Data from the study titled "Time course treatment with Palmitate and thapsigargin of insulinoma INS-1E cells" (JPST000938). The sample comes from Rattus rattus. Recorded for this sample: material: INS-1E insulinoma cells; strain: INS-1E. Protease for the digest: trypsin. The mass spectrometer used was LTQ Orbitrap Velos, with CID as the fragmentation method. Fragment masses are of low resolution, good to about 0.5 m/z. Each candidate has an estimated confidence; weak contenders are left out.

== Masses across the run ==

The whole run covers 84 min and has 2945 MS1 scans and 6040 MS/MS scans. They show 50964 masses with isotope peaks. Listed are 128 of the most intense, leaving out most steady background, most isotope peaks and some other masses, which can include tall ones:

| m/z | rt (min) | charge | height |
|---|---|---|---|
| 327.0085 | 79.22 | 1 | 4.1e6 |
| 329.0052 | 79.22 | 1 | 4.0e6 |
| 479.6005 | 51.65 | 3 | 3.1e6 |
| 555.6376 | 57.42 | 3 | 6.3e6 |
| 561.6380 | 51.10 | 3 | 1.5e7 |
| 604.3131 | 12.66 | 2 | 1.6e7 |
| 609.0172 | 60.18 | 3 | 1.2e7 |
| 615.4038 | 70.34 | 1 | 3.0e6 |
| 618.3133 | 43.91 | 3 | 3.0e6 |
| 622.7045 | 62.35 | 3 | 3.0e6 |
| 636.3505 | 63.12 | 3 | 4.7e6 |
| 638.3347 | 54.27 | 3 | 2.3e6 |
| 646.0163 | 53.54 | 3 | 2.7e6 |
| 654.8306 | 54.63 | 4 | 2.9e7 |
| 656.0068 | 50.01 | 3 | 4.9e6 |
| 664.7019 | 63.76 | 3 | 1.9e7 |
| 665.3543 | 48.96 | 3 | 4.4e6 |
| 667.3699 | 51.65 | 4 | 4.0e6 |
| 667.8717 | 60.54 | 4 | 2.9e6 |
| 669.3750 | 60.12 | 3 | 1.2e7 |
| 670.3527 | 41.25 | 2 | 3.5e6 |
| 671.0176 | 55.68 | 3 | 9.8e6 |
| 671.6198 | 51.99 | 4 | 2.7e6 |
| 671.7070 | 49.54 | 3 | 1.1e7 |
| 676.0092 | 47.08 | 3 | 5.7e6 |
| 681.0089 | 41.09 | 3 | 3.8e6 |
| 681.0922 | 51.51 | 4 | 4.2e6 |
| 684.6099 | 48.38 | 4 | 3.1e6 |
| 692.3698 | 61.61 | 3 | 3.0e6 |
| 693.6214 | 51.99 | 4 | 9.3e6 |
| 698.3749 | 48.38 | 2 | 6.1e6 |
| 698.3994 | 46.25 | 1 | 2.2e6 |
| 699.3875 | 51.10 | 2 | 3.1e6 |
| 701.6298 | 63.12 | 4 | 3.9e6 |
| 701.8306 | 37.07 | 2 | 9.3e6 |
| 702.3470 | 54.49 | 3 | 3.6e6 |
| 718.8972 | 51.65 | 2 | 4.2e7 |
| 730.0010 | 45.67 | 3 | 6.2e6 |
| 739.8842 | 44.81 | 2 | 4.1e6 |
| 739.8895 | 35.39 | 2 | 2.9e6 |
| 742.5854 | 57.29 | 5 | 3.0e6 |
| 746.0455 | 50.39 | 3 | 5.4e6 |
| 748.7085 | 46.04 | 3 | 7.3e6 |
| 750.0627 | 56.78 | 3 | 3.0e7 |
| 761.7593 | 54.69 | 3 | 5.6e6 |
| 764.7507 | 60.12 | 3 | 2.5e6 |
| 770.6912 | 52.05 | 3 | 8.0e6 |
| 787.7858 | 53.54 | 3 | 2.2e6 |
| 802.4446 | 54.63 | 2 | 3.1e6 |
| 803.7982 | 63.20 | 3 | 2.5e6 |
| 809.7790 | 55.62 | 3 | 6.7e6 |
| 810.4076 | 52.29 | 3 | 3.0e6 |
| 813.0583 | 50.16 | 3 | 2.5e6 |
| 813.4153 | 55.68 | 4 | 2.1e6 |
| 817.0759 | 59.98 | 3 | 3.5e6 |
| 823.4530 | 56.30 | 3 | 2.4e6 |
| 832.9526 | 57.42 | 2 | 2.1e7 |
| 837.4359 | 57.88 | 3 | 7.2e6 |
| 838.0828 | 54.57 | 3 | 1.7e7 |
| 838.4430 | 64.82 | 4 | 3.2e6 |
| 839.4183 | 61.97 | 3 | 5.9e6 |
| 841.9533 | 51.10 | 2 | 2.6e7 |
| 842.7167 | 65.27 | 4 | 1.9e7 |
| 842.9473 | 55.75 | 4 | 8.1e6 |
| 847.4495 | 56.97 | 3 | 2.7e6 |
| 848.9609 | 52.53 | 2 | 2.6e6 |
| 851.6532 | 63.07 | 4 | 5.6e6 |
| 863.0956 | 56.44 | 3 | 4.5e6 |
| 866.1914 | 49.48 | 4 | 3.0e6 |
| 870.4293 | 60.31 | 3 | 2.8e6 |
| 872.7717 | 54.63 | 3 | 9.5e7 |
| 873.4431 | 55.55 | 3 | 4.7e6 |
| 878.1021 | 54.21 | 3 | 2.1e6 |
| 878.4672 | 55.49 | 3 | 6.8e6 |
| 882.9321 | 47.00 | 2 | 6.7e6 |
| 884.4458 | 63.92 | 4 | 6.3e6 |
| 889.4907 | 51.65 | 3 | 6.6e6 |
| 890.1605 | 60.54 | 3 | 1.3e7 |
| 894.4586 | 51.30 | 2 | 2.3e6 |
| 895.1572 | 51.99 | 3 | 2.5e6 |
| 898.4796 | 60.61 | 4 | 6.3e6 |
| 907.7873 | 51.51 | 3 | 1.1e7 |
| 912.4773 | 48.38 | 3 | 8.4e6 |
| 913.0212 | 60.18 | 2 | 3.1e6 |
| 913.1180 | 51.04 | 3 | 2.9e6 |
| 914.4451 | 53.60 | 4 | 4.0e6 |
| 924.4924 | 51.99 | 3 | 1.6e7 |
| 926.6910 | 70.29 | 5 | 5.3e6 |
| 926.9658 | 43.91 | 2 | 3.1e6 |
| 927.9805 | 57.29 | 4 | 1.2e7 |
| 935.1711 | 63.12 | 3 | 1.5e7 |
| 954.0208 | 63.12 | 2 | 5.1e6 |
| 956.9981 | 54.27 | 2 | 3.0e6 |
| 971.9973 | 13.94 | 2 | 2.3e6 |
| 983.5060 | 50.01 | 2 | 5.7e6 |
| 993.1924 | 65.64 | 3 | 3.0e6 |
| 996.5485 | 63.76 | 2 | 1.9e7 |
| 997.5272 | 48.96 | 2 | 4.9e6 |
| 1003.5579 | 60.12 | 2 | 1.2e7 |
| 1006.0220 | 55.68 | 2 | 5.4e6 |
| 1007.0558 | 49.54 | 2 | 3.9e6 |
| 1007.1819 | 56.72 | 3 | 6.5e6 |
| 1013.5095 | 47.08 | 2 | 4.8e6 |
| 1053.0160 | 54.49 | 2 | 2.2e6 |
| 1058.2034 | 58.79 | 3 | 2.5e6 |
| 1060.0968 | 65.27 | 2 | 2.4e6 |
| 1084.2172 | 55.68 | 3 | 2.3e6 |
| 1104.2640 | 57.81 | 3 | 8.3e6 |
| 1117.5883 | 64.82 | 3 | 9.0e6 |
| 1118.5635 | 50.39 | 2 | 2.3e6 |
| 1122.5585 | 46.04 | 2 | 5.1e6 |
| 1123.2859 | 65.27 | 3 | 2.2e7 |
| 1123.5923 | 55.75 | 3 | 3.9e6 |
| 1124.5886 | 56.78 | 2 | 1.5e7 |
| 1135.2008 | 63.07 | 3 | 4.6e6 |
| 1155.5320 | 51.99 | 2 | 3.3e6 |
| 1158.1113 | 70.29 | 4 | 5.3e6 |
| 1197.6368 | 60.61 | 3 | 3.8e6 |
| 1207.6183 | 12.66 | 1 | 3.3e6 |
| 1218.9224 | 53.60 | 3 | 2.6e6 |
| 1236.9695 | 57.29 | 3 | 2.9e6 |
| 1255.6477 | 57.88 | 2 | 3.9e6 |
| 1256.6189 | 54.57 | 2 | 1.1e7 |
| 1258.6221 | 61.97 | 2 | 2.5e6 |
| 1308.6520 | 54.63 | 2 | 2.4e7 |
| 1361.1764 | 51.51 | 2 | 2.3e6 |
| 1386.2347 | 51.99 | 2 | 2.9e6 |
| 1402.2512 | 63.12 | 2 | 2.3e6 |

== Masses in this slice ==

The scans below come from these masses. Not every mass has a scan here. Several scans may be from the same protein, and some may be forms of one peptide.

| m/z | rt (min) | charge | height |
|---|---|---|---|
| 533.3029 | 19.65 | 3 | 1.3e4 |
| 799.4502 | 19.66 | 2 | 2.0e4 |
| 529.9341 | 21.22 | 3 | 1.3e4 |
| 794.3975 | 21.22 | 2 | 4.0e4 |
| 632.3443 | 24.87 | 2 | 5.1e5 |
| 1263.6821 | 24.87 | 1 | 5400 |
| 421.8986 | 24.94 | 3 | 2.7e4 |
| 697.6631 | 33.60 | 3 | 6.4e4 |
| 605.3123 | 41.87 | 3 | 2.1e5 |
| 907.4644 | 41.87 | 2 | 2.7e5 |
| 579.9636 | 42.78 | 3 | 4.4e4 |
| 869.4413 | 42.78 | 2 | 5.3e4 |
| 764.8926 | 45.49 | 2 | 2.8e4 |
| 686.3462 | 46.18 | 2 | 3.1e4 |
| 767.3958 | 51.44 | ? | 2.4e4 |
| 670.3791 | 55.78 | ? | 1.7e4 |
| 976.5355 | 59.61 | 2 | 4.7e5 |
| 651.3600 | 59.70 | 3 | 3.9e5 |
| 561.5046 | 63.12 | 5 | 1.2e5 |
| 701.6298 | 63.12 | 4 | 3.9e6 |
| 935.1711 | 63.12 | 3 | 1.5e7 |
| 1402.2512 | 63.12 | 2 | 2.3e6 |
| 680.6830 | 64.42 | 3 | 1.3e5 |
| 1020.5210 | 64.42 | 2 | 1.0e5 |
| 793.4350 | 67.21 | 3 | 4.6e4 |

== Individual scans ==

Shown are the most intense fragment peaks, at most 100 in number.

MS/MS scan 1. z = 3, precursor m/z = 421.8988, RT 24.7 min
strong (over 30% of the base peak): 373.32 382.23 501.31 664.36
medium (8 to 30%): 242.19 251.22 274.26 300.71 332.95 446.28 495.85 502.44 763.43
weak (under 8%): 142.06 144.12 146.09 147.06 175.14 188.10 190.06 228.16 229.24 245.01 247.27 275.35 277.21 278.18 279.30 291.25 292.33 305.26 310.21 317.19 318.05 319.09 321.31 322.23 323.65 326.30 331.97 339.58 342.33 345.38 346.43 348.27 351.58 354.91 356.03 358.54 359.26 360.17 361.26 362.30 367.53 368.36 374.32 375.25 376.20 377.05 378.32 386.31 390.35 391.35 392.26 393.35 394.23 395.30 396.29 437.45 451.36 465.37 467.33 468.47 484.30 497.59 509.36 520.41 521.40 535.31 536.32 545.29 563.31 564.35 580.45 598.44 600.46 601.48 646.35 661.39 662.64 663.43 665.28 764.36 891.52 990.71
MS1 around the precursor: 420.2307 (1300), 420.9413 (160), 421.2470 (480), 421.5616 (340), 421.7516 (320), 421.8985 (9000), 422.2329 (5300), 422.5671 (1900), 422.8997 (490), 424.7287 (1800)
Fragment assignments:
y1	175.14
y4-H2O++	242.19
y4++	251.22
y2	274.26
y5++	300.71
b3++	332.95
y3	373.32
y3 isotope	374.32
b4++	382.23
a1	392.26
b5++	446.28
y4-NH3	484.30
b6++	495.85
y4	501.31
y4 isotope	502.44
b2	535.31
b2 isotope	536.32
y5	600.46
y5 isotope	601.48
b3-H2O	646.35
b3	664.36
b3 isotope	665.28
b4	763.43
b4 isotope	764.36
b5	891.52
ID: [+304.2054]-DDEVQVVR
Confidence in the match: confident

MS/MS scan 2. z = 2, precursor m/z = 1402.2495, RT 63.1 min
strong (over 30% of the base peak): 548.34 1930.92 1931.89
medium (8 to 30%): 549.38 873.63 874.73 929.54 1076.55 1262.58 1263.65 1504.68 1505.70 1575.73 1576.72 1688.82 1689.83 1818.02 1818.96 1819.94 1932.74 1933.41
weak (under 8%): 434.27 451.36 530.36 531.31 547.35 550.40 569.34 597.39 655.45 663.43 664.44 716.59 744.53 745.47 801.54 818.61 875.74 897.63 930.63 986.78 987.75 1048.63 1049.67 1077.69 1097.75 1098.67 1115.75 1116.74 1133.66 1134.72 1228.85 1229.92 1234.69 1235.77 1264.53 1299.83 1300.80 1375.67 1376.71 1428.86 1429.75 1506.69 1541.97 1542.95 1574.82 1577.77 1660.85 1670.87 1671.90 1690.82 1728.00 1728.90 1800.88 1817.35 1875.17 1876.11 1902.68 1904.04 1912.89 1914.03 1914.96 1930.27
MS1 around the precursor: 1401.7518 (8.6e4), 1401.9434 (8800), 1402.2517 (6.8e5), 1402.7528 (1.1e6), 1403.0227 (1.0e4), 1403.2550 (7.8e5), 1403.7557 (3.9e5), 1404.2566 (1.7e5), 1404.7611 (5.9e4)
Fragment assignments:
y1	451.36
y2-H2O	530.36
y2	548.34
y2 isotope	549.38
b2	597.39
y3	663.43
y3 isotope	664.44
b3	744.53
b3 isotope	745.47
y5	873.63
y5 isotope	874.73
b5	929.54
b5 isotope	930.63
y6	986.78
y6 isotope	987.75
a6	1048.63
b6	1076.55
b6 isotope	1077.69
y7-H2O	1097.75
y7	1115.75
y7 isotope	1116.74
b7	1133.66
b7 isotope	1134.72
b8	1262.58
b8 isotope	1263.65
y9	1299.83
y9 isotope	1300.80
b9	1375.67
b9 isotope	1376.71
b10	1504.68
b10 isotope	1505.70
y11	1541.97
y11 isotope	1542.95
b11	1575.73
b11 isotope	1576.72
b12	1688.82
b12 isotope	1689.83
y13	1728.00
y13 isotope	1728.90
b13	1818.02
b13 isotope	1818.96
b14-NH3	1914.03
b14-NH3 isotope	1914.96
b14	1930.92
b14 isotope	1931.89
ID: [+304.2054]-EYFGQFGEIEAIELPIDPK[+304.2054]
Confidence in the match: confident

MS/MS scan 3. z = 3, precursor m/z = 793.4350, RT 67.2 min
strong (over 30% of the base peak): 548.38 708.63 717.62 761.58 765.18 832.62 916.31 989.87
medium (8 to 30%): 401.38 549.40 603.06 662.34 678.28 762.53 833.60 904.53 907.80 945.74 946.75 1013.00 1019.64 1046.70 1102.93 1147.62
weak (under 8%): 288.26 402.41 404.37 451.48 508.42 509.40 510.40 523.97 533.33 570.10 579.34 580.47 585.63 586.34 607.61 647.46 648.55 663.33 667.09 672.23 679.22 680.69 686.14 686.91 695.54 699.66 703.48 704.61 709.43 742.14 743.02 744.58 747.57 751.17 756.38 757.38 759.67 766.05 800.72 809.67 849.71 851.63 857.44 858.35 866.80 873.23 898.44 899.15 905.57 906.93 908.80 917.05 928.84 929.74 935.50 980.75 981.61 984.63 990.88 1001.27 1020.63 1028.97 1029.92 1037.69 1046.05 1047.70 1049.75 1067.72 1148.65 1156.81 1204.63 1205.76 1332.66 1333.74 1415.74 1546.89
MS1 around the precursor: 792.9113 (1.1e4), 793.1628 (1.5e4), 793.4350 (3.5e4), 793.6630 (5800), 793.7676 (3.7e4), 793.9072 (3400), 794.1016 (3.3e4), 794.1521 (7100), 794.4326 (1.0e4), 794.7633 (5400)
Fragment assignments:
y2	288.26
y3	401.38
y3 isotope	402.41
b1	404.37
y9++	523.97
b2	533.33
y4	548.38
y4 isotope	549.40
b8++	603.06
y5	647.46
y5 isotope	648.55
b3	662.34
b3 isotope	663.33
y12++	680.69
b10-H2O++	708.63
b10++	717.62
a4	747.57
y6	761.58
y6 isotope	762.53
b11-H2O++	765.18
y7	832.62
y7 isotope	833.60
b5	904.53
b5 isotope	905.57
b14++	916.31
y8	945.74
y8 isotope	946.75
b15++	989.87
b6	1019.64
b6 isotope	1020.63
y9	1046.70
y9 isotope	1047.70
b17++	1102.93
b7	1147.62
b7 isotope	1148.65
b8	1204.63
b8 isotope	1205.76
b9	1332.66
b9 isotope	1333.74
b11	1546.89
ID: [+304.2054]-VEELEDQGQTLANVFILR
Confidence in the match: confident

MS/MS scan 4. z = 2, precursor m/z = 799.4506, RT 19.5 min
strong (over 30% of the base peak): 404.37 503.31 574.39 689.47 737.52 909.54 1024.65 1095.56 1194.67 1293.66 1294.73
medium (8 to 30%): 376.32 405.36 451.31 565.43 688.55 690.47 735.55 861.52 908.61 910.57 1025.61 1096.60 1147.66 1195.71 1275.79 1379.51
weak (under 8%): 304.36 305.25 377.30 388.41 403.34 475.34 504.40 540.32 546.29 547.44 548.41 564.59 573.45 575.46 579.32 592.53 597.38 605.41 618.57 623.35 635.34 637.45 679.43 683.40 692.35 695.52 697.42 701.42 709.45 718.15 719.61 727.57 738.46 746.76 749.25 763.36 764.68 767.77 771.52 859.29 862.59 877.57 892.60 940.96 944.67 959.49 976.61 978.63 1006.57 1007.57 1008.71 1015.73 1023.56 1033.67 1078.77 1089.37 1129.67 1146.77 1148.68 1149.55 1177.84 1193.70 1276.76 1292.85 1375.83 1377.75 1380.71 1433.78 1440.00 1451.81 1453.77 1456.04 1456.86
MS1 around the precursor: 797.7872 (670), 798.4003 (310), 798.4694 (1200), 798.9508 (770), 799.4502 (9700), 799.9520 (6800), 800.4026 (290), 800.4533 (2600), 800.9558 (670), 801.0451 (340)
Fragment assignments:
a1	376.32
b1	404.37
b1 isotope	405.36
y1	451.31
a2	475.34
b2	503.31
b2 isotope	504.40
y2	565.43
b3	574.39
b3 isotope	575.46
b4	689.47
b4 isotope	690.47
y4	737.52
y4 isotope	738.46
b6	861.52
b6 isotope	862.59
y6-NH3	892.60
y6	909.54
y6 isotope	910.57
y7-H2O	1006.57
y7-NH3	1007.57
y7-NH3 isotope	1008.71
y7	1024.65
y7 isotope	1025.61
b8	1033.67
y8	1095.56
y8 isotope	1096.60
b9-H2O	1129.67
b9	1147.66
b9 isotope	1148.68
y9	1194.67
y9 isotope	1195.71
ID: [+304.2054]-VVAN[+0.9840]GDTANK[+304.2054]
Confidence in the match: confident

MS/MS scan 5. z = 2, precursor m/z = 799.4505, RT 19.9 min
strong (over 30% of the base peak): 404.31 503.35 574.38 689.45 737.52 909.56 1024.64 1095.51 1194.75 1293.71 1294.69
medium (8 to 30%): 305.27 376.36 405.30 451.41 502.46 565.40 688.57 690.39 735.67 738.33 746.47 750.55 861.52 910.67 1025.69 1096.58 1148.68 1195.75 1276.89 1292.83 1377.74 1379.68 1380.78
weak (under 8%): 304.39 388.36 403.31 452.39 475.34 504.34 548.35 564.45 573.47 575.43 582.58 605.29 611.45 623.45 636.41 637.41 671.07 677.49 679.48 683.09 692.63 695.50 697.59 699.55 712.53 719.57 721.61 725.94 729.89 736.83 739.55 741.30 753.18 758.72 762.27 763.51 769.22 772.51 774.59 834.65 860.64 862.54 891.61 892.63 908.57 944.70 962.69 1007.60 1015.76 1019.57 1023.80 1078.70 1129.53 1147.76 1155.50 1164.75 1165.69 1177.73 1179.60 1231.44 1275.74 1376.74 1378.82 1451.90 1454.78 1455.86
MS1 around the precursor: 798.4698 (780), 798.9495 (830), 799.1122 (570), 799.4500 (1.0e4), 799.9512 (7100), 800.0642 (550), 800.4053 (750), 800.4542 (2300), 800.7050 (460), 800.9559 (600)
Same precursor as scan 4 and at about the same time. Shared peaks include that scan's b9, y1, y2, y4, y6, y7, y8 and y9.
Fragment assignments:
a1	376.36
b1	404.31
b1 isotope	405.30
y1	451.41
y1 isotope	452.39
a2	475.34
b2	503.35
b2 isotope	504.34
y2	565.40
b3	574.38
b3 isotope	575.43
y3	636.41
b4	689.45
b4 isotope	690.39
y4-H2O	719.57
y4	737.52
y4 isotope	738.33
b5	746.47
b6	861.52
b6 isotope	862.54
y6-H2O	891.61
y6	909.56
y6 isotope	910.67
b7	962.69
y7-NH3	1007.60
y7	1024.64
y7 isotope	1025.69
y8	1095.51
y8 isotope	1096.58
b9-H2O	1129.53
b9	1147.76
y9-NH3	1177.73
y9	1194.75
y9 isotope	1195.75
ID: [+304.2054]-VVAN[+0.9840]GDTANK[+304.2054]
Confidence in the match: confident

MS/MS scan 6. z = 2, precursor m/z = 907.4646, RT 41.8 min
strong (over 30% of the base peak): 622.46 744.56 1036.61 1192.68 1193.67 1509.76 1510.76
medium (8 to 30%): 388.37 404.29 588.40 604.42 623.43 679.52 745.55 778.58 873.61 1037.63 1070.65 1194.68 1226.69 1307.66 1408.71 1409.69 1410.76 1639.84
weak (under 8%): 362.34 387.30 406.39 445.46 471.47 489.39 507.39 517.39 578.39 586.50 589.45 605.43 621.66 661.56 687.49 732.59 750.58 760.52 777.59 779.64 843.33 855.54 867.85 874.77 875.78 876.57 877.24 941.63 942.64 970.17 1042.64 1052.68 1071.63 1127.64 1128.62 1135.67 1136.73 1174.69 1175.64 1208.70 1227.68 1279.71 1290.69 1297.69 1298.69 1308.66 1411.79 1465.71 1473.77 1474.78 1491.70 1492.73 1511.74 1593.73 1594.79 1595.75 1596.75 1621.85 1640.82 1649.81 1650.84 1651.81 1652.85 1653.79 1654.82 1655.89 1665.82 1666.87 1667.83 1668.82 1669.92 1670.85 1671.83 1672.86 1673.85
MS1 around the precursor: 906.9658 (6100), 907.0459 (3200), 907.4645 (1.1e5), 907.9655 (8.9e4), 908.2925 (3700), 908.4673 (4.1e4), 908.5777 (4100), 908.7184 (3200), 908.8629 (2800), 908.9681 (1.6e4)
Fragment assignments:
y4-NH3	387.30
y4	404.29
b1	406.39
b2-H2O	489.39
b2	507.39
y5	517.39
y6	588.40
y6 isotope	589.45
b3-H2O	604.42
b3-H2O isotope	605.43
b3	622.46
b3 isotope	623.43
b4-H2O	661.56
b4	679.52
y7	687.49
y8	744.56
y8 isotope	745.55
a5	750.58
b5-H2O	760.52
b5	778.58
b5 isotope	779.64
y9-H2O	855.54
y9	873.61
y9 isotope	874.77
b6	941.63
b6 isotope	942.64
y10	1036.61
y10 isotope	1037.63
a7	1042.64
b7-H2O	1052.68
b7	1070.65
b7 isotope	1071.63
b8	1127.64
b8 isotope	1128.62
y11	1135.67
y11 isotope	1136.73
y12-H2O	1174.69
y12	1192.68
y12 isotope	1193.67
b9-H2O	1208.70
b9	1226.69
b9 isotope	1227.68
b10-H2O	1279.71
y13-NH3	1290.69
b10	1297.69
b10 isotope	1298.69
y13	1307.66
y13 isotope	1308.66
y14	1408.71
y14 isotope	1409.69
b14-H2O	1621.85
b14	1639.84
b14 isotope	1640.82
ID: [+304.2054]-TTDGVYEGVAIGGDR
Confidence in the match: confident

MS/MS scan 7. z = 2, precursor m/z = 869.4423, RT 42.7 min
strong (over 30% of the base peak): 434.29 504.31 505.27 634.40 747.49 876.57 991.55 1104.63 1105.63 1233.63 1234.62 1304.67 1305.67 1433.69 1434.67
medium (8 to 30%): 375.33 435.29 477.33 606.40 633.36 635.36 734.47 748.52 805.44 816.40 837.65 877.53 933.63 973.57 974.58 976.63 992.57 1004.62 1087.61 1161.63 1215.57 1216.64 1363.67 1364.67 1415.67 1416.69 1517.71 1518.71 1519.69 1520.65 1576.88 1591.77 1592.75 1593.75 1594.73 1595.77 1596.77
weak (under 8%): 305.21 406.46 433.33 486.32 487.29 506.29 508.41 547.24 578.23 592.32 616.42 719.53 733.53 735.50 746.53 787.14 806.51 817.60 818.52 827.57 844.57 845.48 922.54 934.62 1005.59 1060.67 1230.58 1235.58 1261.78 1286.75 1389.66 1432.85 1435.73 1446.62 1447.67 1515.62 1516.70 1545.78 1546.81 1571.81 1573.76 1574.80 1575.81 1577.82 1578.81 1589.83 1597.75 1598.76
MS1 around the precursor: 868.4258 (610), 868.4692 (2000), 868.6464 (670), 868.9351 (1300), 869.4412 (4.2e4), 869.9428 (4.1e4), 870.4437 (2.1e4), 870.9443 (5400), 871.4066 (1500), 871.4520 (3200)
Fragment assignments:
y3	375.33
a1	406.46
b1	434.29
b1 isotope	435.29
a2	477.33
y4-H2O	486.32
y4	504.31
b2	505.27
b2 isotope	506.29
a3	606.40
y5	633.36
b3	634.40
b3 isotope	635.36
a4	719.53
y6	734.47
y6 isotope	735.50
b4	747.49
b4 isotope	748.52
y7	805.44
y7 isotope	806.51
y8-H2O	844.57
y8-NH3	845.48
b5	876.57
b5 isotope	877.53
b6	933.63
b6 isotope	934.62
y9-H2O	973.57
y9-H2O isotope	974.58
a7	976.63
y9	991.55
y9 isotope	992.57
b7	1004.62
b7 isotope	1005.59
b8-H2O or y10-NH3	1087.61
y10	1104.63
y11-H2O	1215.57
y11	1233.63
y12-H2O	1286.75
y12	1304.67
y12 isotope	1305.67
b10	1363.67
b10 isotope	1364.67
b12-H2O	1545.78
b12-H2O isotope	1546.81
ID: [+304.2054]-EAELEGATEETVR
Confidence in the match: confident

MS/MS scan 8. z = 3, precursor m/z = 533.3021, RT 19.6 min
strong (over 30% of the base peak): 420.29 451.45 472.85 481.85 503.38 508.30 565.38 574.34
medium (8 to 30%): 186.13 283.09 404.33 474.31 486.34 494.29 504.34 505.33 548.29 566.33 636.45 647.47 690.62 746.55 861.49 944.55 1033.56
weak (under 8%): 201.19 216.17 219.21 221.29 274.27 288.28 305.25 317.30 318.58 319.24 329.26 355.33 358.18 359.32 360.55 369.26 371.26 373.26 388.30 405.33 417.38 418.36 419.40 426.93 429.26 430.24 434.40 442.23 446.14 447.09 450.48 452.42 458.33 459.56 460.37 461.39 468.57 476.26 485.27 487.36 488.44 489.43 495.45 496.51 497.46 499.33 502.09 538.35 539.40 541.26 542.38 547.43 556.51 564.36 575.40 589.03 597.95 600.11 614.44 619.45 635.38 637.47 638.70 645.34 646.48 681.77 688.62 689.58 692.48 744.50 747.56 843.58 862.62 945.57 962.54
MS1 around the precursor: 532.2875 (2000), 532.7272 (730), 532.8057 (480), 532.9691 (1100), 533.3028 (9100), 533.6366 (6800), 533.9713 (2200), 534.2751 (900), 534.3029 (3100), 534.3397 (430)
Same neutral mass as scan 5, at another charge and at about the same time. The peaks in common include scan 5's b1, b2, b5, b6, b7, y1, y2 and y3.
Fragment assignments:
y2++	283.09
b1	404.33
b1 isotope	405.33
y1	451.45
y1 isotope	452.42
b7-H2O++	472.85
b7++	481.85
b2-NH3	486.34
b2	503.38
b2 isotope	504.34
b8-H2O++	508.30
y2-H2O	547.43
y8++	548.29
y2	565.38
y2 isotope	566.33
b9++ or b3	574.34
y3	636.45
y3 isotope	637.47
b5	746.55
b5 isotope	747.56
b6	861.49
b6 isotope	862.62
b7-H2O	944.55
b7-H2O isotope	945.57
b7	962.54
b8	1033.56
ID: [+304.2054]-VVAN[+0.9840]GDTANK[+304.2054]
Confidence in the match: leaning

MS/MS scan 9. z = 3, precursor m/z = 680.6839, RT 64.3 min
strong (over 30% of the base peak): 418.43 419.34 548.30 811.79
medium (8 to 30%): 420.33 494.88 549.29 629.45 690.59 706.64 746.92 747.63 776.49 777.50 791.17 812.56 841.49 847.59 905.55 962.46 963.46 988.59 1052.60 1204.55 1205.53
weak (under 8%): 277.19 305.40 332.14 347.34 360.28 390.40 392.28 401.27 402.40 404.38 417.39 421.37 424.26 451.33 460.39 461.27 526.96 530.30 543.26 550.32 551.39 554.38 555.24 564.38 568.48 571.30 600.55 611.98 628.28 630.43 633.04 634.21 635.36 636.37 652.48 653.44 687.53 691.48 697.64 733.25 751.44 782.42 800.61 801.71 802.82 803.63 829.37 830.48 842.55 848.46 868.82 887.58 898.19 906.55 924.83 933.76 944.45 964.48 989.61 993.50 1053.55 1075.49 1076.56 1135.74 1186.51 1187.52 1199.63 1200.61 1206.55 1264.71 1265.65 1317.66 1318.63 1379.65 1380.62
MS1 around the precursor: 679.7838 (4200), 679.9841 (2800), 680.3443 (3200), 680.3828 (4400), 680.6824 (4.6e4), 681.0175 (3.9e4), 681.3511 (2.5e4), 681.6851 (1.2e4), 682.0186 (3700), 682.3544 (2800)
Fragment assignments:
a1	390.40
b1	418.43
y3	419.34
y3 isotope	420.33
b6++	494.88
y8++	526.96
y4-H2O	530.30
y4	548.30
y4 isotope	549.29
b7++	568.48
y9++	600.55
b3	629.45
b3 isotope	630.43
b8++	633.04
b9++	690.59
y11++	706.64
b10++	746.92
y6	776.49
y6 isotope	777.50
b11++ or y13++	811.79
b5	841.49
b5 isotope	842.55
y7	905.55
y7 isotope	906.55
b6	988.59
b6 isotope	989.61
y8	1052.60
y8 isotope	1053.55
b7	1135.74
y9	1199.63
y9 isotope	1200.61
b8	1264.71
b8 isotope	1265.65
b9	1379.65
b9 isotope	1380.62
ID: [+304.2054]-IPNPDFFEDLEPFR
Confidence in the match: confident

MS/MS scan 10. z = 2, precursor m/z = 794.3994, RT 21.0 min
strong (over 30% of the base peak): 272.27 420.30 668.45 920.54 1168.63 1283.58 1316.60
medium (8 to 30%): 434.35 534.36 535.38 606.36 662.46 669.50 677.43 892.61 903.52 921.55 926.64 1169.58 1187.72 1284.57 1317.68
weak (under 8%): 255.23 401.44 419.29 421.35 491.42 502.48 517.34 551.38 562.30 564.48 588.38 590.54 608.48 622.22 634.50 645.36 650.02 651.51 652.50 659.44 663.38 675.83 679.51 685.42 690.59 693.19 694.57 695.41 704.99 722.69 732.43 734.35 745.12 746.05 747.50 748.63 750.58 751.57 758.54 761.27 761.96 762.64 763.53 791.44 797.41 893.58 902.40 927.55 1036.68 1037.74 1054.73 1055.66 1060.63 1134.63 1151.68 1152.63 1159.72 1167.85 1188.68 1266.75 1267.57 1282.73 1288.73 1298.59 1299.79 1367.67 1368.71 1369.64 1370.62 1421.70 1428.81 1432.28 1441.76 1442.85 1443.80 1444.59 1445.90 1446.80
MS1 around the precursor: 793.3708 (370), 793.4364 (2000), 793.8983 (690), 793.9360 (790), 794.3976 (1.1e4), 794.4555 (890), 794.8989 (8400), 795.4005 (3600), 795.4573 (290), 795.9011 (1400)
Fragment assignments:
y2-NH3	255.23
y2	272.27
y3	401.44
b1	420.30
b1 isotope	421.35
b2-NH3	517.34
b2	534.36
a3	634.50
b3-NH3	645.36
y6-NH3	651.51
b3	662.46
b3 isotope	663.38
y6	668.45
y6 isotope	669.50
a4	763.53
b4	791.44
y7	797.41
a5	892.61
b5-NH3	903.52
b5	920.54
b5 isotope	921.55
y8	926.64
y8 isotope	927.55
y9-H2O	1036.68
y10-NH3	1151.68
y10-NH3 isotope	1152.63
a8	1159.72
y10	1168.63
y10 isotope	1169.58
b8	1187.72
b8 isotope	1188.68
a9	1288.73
b9-NH3	1299.79
b9	1316.60
b9 isotope	1317.68
ID: [+304.2054]-DNQEEPGLEPR
Confidence in the match: confident

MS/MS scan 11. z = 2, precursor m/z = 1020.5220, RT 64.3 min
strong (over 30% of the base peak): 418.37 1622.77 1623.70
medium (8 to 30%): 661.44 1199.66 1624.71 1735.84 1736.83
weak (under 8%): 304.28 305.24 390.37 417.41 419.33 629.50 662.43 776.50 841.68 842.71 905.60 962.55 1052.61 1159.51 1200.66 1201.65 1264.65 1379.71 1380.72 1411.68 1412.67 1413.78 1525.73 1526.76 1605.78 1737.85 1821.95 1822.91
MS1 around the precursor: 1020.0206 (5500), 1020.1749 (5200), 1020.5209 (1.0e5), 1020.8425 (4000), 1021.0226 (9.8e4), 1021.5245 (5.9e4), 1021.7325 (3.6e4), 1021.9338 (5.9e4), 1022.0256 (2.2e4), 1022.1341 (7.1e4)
The same neutral mass as scan 9, in a different charge state and at about the same time. The peaks in common include scan 9's b3, b5, b8, b9, y3, y6, y8 and y9.
Fragment assignments:
y2-H2O	304.28
y2-NH3	305.24
a1	390.37
b1	418.37
y3	419.33
b3	629.50
y5	661.44
y5 isotope	662.43
y6	776.50
b5	841.68
b5 isotope	842.71
y8	1052.61
y9	1199.66
y9 isotope	1200.66
b8	1264.65
b9	1379.71
b9 isotope	1380.72
y11	1411.68
y11 isotope	1412.67
y12	1525.73
y12 isotope	1526.76
y13-NH3	1605.78
y13	1622.77
y13 isotope	1623.70
ID: [+304.2054]-IPNPDFFEDLEPFR
Confidence in the match: confident

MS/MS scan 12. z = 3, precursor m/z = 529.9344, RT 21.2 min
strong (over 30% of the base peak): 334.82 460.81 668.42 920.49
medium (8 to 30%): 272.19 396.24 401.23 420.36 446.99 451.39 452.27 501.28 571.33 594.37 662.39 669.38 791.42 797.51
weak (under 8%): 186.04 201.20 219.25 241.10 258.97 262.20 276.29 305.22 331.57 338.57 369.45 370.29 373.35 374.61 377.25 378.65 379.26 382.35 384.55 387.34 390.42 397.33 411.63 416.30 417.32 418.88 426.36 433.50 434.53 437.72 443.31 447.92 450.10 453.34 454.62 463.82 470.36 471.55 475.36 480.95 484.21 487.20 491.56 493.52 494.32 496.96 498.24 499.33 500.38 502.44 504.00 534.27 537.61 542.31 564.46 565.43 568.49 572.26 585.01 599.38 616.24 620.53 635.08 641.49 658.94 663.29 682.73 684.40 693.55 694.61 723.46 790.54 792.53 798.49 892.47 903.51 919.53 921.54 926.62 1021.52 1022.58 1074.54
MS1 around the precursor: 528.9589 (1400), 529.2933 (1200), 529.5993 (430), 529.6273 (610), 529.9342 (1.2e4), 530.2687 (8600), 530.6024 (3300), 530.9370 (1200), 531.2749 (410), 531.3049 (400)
The same neutral mass as scan 10, in a different charge state and at about the same time. Recurring here: scan 10's b3, b4, b5, y2, y3, y6, y7 and y8.
Fragment assignments:
y2	272.19
y6++	334.82
b4++	396.24
y3	401.23
b1	420.36
b5++	460.81
b2	534.27
y5	571.33
y5 isotope	572.26
y10++	585.01
b8++	594.37
b9++	658.94
b3	662.39
b3 isotope	663.29
y6	668.42
y6 isotope	669.38
b4	791.42
b4 isotope	792.53
y7	797.51
y7 isotope	798.49
b5	920.49
b5 isotope	921.54
y8	926.62
ID: [+304.2054]-DNQEEPGLEPR
Confidence in the match: confident

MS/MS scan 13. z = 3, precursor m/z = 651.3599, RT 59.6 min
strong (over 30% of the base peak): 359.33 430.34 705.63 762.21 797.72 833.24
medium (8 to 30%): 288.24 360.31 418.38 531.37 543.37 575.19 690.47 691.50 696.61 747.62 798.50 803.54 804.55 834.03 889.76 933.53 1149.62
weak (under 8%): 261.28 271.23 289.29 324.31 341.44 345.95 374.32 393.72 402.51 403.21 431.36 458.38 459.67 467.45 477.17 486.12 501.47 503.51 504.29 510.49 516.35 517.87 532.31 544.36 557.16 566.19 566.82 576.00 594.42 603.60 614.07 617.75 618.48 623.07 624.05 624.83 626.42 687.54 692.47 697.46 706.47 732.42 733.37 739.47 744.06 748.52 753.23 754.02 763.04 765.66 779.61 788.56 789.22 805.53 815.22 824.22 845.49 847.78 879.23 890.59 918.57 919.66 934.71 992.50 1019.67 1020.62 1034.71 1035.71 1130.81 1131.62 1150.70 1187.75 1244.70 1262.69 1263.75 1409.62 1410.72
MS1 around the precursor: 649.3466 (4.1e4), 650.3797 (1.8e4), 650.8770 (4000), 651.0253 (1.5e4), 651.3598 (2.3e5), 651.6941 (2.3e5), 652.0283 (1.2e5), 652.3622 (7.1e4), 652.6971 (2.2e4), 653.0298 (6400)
Fragment assignments:
y2	288.24
y3	359.33
y3 isotope	360.31
y7++	402.51
b1	418.38
y4	430.34
y4 isotope	431.36
y9++	510.49
b7++	517.87
b2	531.37
b2 isotope	532.31
y5	543.37
y5 isotope	544.36
y10++ or b8++	575.19
y11-H2O++	594.42
b9-H2O++	623.07
y6	690.47
y6 isotope	691.50
b10-H2O++	696.61
b10++	705.63
b4	747.62
b4 isotope	748.52
b11++	762.21
b12-H2O++	788.56
b12++	797.72
y7	803.54
b13++	833.24
b14++	889.76
y8	918.57
y8 isotope	919.66
b6	933.53
b6 isotope	934.71
y9	1019.67
y9 isotope	1020.62
b7	1034.71
b7 isotope	1035.71
b8	1149.62
b8 isotope	1150.70
b9	1262.69
b9 isotope	1263.75
ID: [+304.2054]-LLDTGETDLM[+15.9949]LAALR
Confidence in the match: confident

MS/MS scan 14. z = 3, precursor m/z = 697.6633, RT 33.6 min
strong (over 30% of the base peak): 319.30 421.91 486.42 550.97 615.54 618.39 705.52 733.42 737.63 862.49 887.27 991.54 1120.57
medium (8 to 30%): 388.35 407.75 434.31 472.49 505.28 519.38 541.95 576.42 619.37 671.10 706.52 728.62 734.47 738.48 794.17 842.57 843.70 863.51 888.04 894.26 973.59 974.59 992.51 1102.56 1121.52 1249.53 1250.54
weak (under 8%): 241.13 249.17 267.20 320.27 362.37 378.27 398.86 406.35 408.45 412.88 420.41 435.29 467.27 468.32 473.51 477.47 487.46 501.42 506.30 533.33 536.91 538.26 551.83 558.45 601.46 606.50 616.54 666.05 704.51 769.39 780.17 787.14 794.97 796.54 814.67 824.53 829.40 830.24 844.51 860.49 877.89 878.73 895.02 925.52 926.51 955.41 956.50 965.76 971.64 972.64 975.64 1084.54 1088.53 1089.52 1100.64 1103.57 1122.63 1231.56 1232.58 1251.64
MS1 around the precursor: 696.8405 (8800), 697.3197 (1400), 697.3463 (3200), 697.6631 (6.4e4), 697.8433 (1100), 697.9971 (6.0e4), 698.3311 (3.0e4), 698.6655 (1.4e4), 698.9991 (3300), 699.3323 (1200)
Fragment assignments:
y3	319.30
b1	406.35
b5++	421.91
y4	434.31
y4 isotope	435.29
b6++	486.42
b2-H2O	501.42
y5	505.28
y5 isotope	506.30
b2	519.38
b7++	550.97
b3-H2O	558.45
b3	576.42
b8++	615.54
y6	618.39
y6 isotope	619.37
b9-H2O++	671.10
b4	705.52
b4 isotope	706.52
b10-H2O++	728.62
y7	733.42
y7 isotope	734.47
b10++	737.63
b11++	794.17
b5-H2O	824.53
b5	842.57
y8	862.49
y8 isotope	863.51
b13++	887.27
b6	971.64
y9	991.54
y9 isotope	992.51
b7	1100.64
y10-H2O	1102.56
y10	1120.57
y10 isotope	1121.52
y11	1249.53
y11 isotope	1250.54
ID: [+304.2054]-TLGEHEEEEDLADSGR
Confidence in the match: confident

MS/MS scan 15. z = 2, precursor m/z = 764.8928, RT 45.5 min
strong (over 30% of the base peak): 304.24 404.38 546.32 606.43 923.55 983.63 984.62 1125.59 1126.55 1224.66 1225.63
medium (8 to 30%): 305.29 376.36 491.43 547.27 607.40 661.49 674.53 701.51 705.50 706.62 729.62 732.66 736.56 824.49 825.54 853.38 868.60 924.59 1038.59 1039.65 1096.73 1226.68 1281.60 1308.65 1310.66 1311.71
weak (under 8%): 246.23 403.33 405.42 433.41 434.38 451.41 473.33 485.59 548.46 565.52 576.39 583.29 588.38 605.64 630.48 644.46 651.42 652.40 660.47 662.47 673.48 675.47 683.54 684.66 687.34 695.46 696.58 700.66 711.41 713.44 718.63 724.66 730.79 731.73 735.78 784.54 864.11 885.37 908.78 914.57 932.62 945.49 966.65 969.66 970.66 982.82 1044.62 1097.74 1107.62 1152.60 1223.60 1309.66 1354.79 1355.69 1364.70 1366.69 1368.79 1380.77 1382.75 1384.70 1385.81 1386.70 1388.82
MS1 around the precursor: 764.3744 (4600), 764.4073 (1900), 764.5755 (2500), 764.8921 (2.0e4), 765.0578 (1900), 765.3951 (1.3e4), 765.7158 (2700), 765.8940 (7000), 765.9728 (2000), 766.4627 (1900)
Fragment assignments:
y2	304.24
a1	376.36
b1	404.38
b1 isotope	405.42
y3	433.41
b2-H2O	473.33
b2	491.43
y4	546.32
y4 isotope	547.27
b3-H2O	588.38
b3	606.43
b3 isotope	607.40
y5-NH3	644.46
y5	661.49
y5 isotope	662.47
b4	705.50
b4 isotope	706.62
y6	824.49
y6 isotope	825.54
b5	868.60
y7	923.55
y7 isotope	924.59
b6	983.63
b6 isotope	984.62
y8	1038.59
y8 isotope	1039.65
b7	1096.73
b7 isotope	1097.74
y9-H2O	1107.62
y9	1125.59
y9 isotope	1126.55
b9	1354.79
b9 isotope	1355.69
ID: [+304.2054]-VSDVYDIEER
Confidence in the match: confident

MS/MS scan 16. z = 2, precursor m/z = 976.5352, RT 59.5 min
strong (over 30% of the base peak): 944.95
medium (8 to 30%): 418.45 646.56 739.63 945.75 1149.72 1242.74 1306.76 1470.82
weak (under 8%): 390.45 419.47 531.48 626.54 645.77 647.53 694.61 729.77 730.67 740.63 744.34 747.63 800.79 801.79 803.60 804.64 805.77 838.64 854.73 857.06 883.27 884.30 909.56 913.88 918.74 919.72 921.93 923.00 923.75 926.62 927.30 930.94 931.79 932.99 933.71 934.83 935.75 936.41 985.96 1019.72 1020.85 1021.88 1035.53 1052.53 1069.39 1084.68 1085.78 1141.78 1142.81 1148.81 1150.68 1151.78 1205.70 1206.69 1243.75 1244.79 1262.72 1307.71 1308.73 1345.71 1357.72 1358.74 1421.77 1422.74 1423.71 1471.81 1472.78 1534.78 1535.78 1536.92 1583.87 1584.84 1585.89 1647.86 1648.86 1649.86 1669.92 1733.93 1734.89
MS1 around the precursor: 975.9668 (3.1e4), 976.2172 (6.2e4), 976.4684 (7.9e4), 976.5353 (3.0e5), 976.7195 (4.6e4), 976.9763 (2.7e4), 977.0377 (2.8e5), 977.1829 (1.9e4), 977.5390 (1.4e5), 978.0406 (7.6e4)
Same neutral mass as scan 13, at another charge and at about the same time. Recurring here: scan 13's b1, b2, b4, b6, b8, y7 and y8.
Fragment assignments:
a1	390.45
b1	418.45
b1 isotope	419.47
b2	531.48
b3	646.56
b3 isotope	647.53
b4	747.63
y7	803.60
y8	918.74
y8 isotope	919.72
b6	933.71
b6 isotope	934.83
b8	1149.72
b8 isotope	1150.68
y11	1205.70
y11 isotope	1206.69
y12	1306.76
y12 isotope	1307.71
y13	1421.77
y13 isotope	1422.74
y14	1534.78
y14 isotope	1535.78
ID: [+304.2054]-LLDTGETDLM[+15.9949]LAALR
Confidence in the match: confident

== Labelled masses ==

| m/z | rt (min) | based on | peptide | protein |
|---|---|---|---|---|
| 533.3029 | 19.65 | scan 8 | [+304.2054]-VVAN[+0.9840]GDTANK[+304.2054] (uncertain) | Mri1, if the peptide is right |
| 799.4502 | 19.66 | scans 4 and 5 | [+304.2054]-VVAN[+0.9840]GDTANK[+304.2054] | Mri1 |
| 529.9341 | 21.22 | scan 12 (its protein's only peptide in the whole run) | [+304.2054]-DNQEEPGLEPR | Zmpste24 (rests on one peptide) |
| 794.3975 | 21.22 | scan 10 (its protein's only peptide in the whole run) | [+304.2054]-DNQEEPGLEPR | Zmpste24 (rests on one peptide) |
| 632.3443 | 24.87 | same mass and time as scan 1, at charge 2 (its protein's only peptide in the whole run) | [+304.2054]-DDEVQVVR | Rpl26 (rests on one peptide) |
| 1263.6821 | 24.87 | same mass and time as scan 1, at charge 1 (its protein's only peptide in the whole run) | [+304.2054]-DDEVQVVR | Rpl26 (rests on one peptide) |
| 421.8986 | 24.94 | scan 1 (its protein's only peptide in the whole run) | [+304.2054]-DDEVQVVR | Rpl26 (rests on one peptide) |
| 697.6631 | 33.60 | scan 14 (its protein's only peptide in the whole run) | [+304.2054]-TLGEHEEEEDLADSGR | Rbm19 (rests on one peptide) |
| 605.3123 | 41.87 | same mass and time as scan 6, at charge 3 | [+304.2054]-TTDGVYEGVAIGGDR | Acly |
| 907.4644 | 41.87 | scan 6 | [+304.2054]-TTDGVYEGVAIGGDR | Acly |
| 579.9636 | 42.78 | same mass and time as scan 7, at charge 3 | [+304.2054]-EAELEGATEETVR | Mri1 |
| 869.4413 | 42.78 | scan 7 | [+304.2054]-EAELEGATEETVR | Mri1 |
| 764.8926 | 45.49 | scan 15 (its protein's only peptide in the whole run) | [+304.2054]-VSDVYDIEER | Mylk (rests on one peptide) |
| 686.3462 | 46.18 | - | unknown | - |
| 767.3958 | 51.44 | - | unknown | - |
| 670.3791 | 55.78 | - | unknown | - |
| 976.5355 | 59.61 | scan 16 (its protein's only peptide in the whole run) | [+304.2054]-LLDTGETDLM[+15.9949]LAALR | Unc45a (rests on one peptide) |
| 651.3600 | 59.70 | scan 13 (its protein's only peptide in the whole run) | [+304.2054]-LLDTGETDLM[+15.9949]LAALR | Unc45a (rests on one peptide) |
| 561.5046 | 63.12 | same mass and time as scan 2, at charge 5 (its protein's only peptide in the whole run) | [+304.2054]-EYFGQFGEIEAIELPIDPK[+304.2054] | Hnrnpab (rests on one peptide) |
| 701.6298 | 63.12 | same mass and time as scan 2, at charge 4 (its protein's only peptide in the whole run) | [+304.2054]-EYFGQFGEIEAIELPIDPK[+304.2054] | Hnrnpab (rests on one peptide) |
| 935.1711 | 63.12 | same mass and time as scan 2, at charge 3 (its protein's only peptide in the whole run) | [+304.2054]-EYFGQFGEIEAIELPIDPK[+304.2054] | Hnrnpab (rests on one peptide) |
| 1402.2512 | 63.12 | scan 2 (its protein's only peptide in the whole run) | [+304.2054]-EYFGQFGEIEAIELPIDPK[+304.2054] | Hnrnpab (rests on one peptide) |
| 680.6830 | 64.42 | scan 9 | [+304.2054]-IPNPDFFEDLEPFR | Canx |
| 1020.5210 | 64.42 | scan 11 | [+304.2054]-IPNPDFFEDLEPFR | Canx |
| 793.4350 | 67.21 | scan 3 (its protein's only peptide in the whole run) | [+304.2054]-VEELEDQGQTLANVFILR | Ngef (rests on one peptide) |

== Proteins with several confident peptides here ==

- Scans 4, 5 and 7: 2 peptides of Methylthioribose-1-phosphate isomerase (Mri1, Q5HZE4, Rattus norvegicus). These scans cover residues 110-122 and 250-259 of its 369 residues. Scan 8 may belong here too.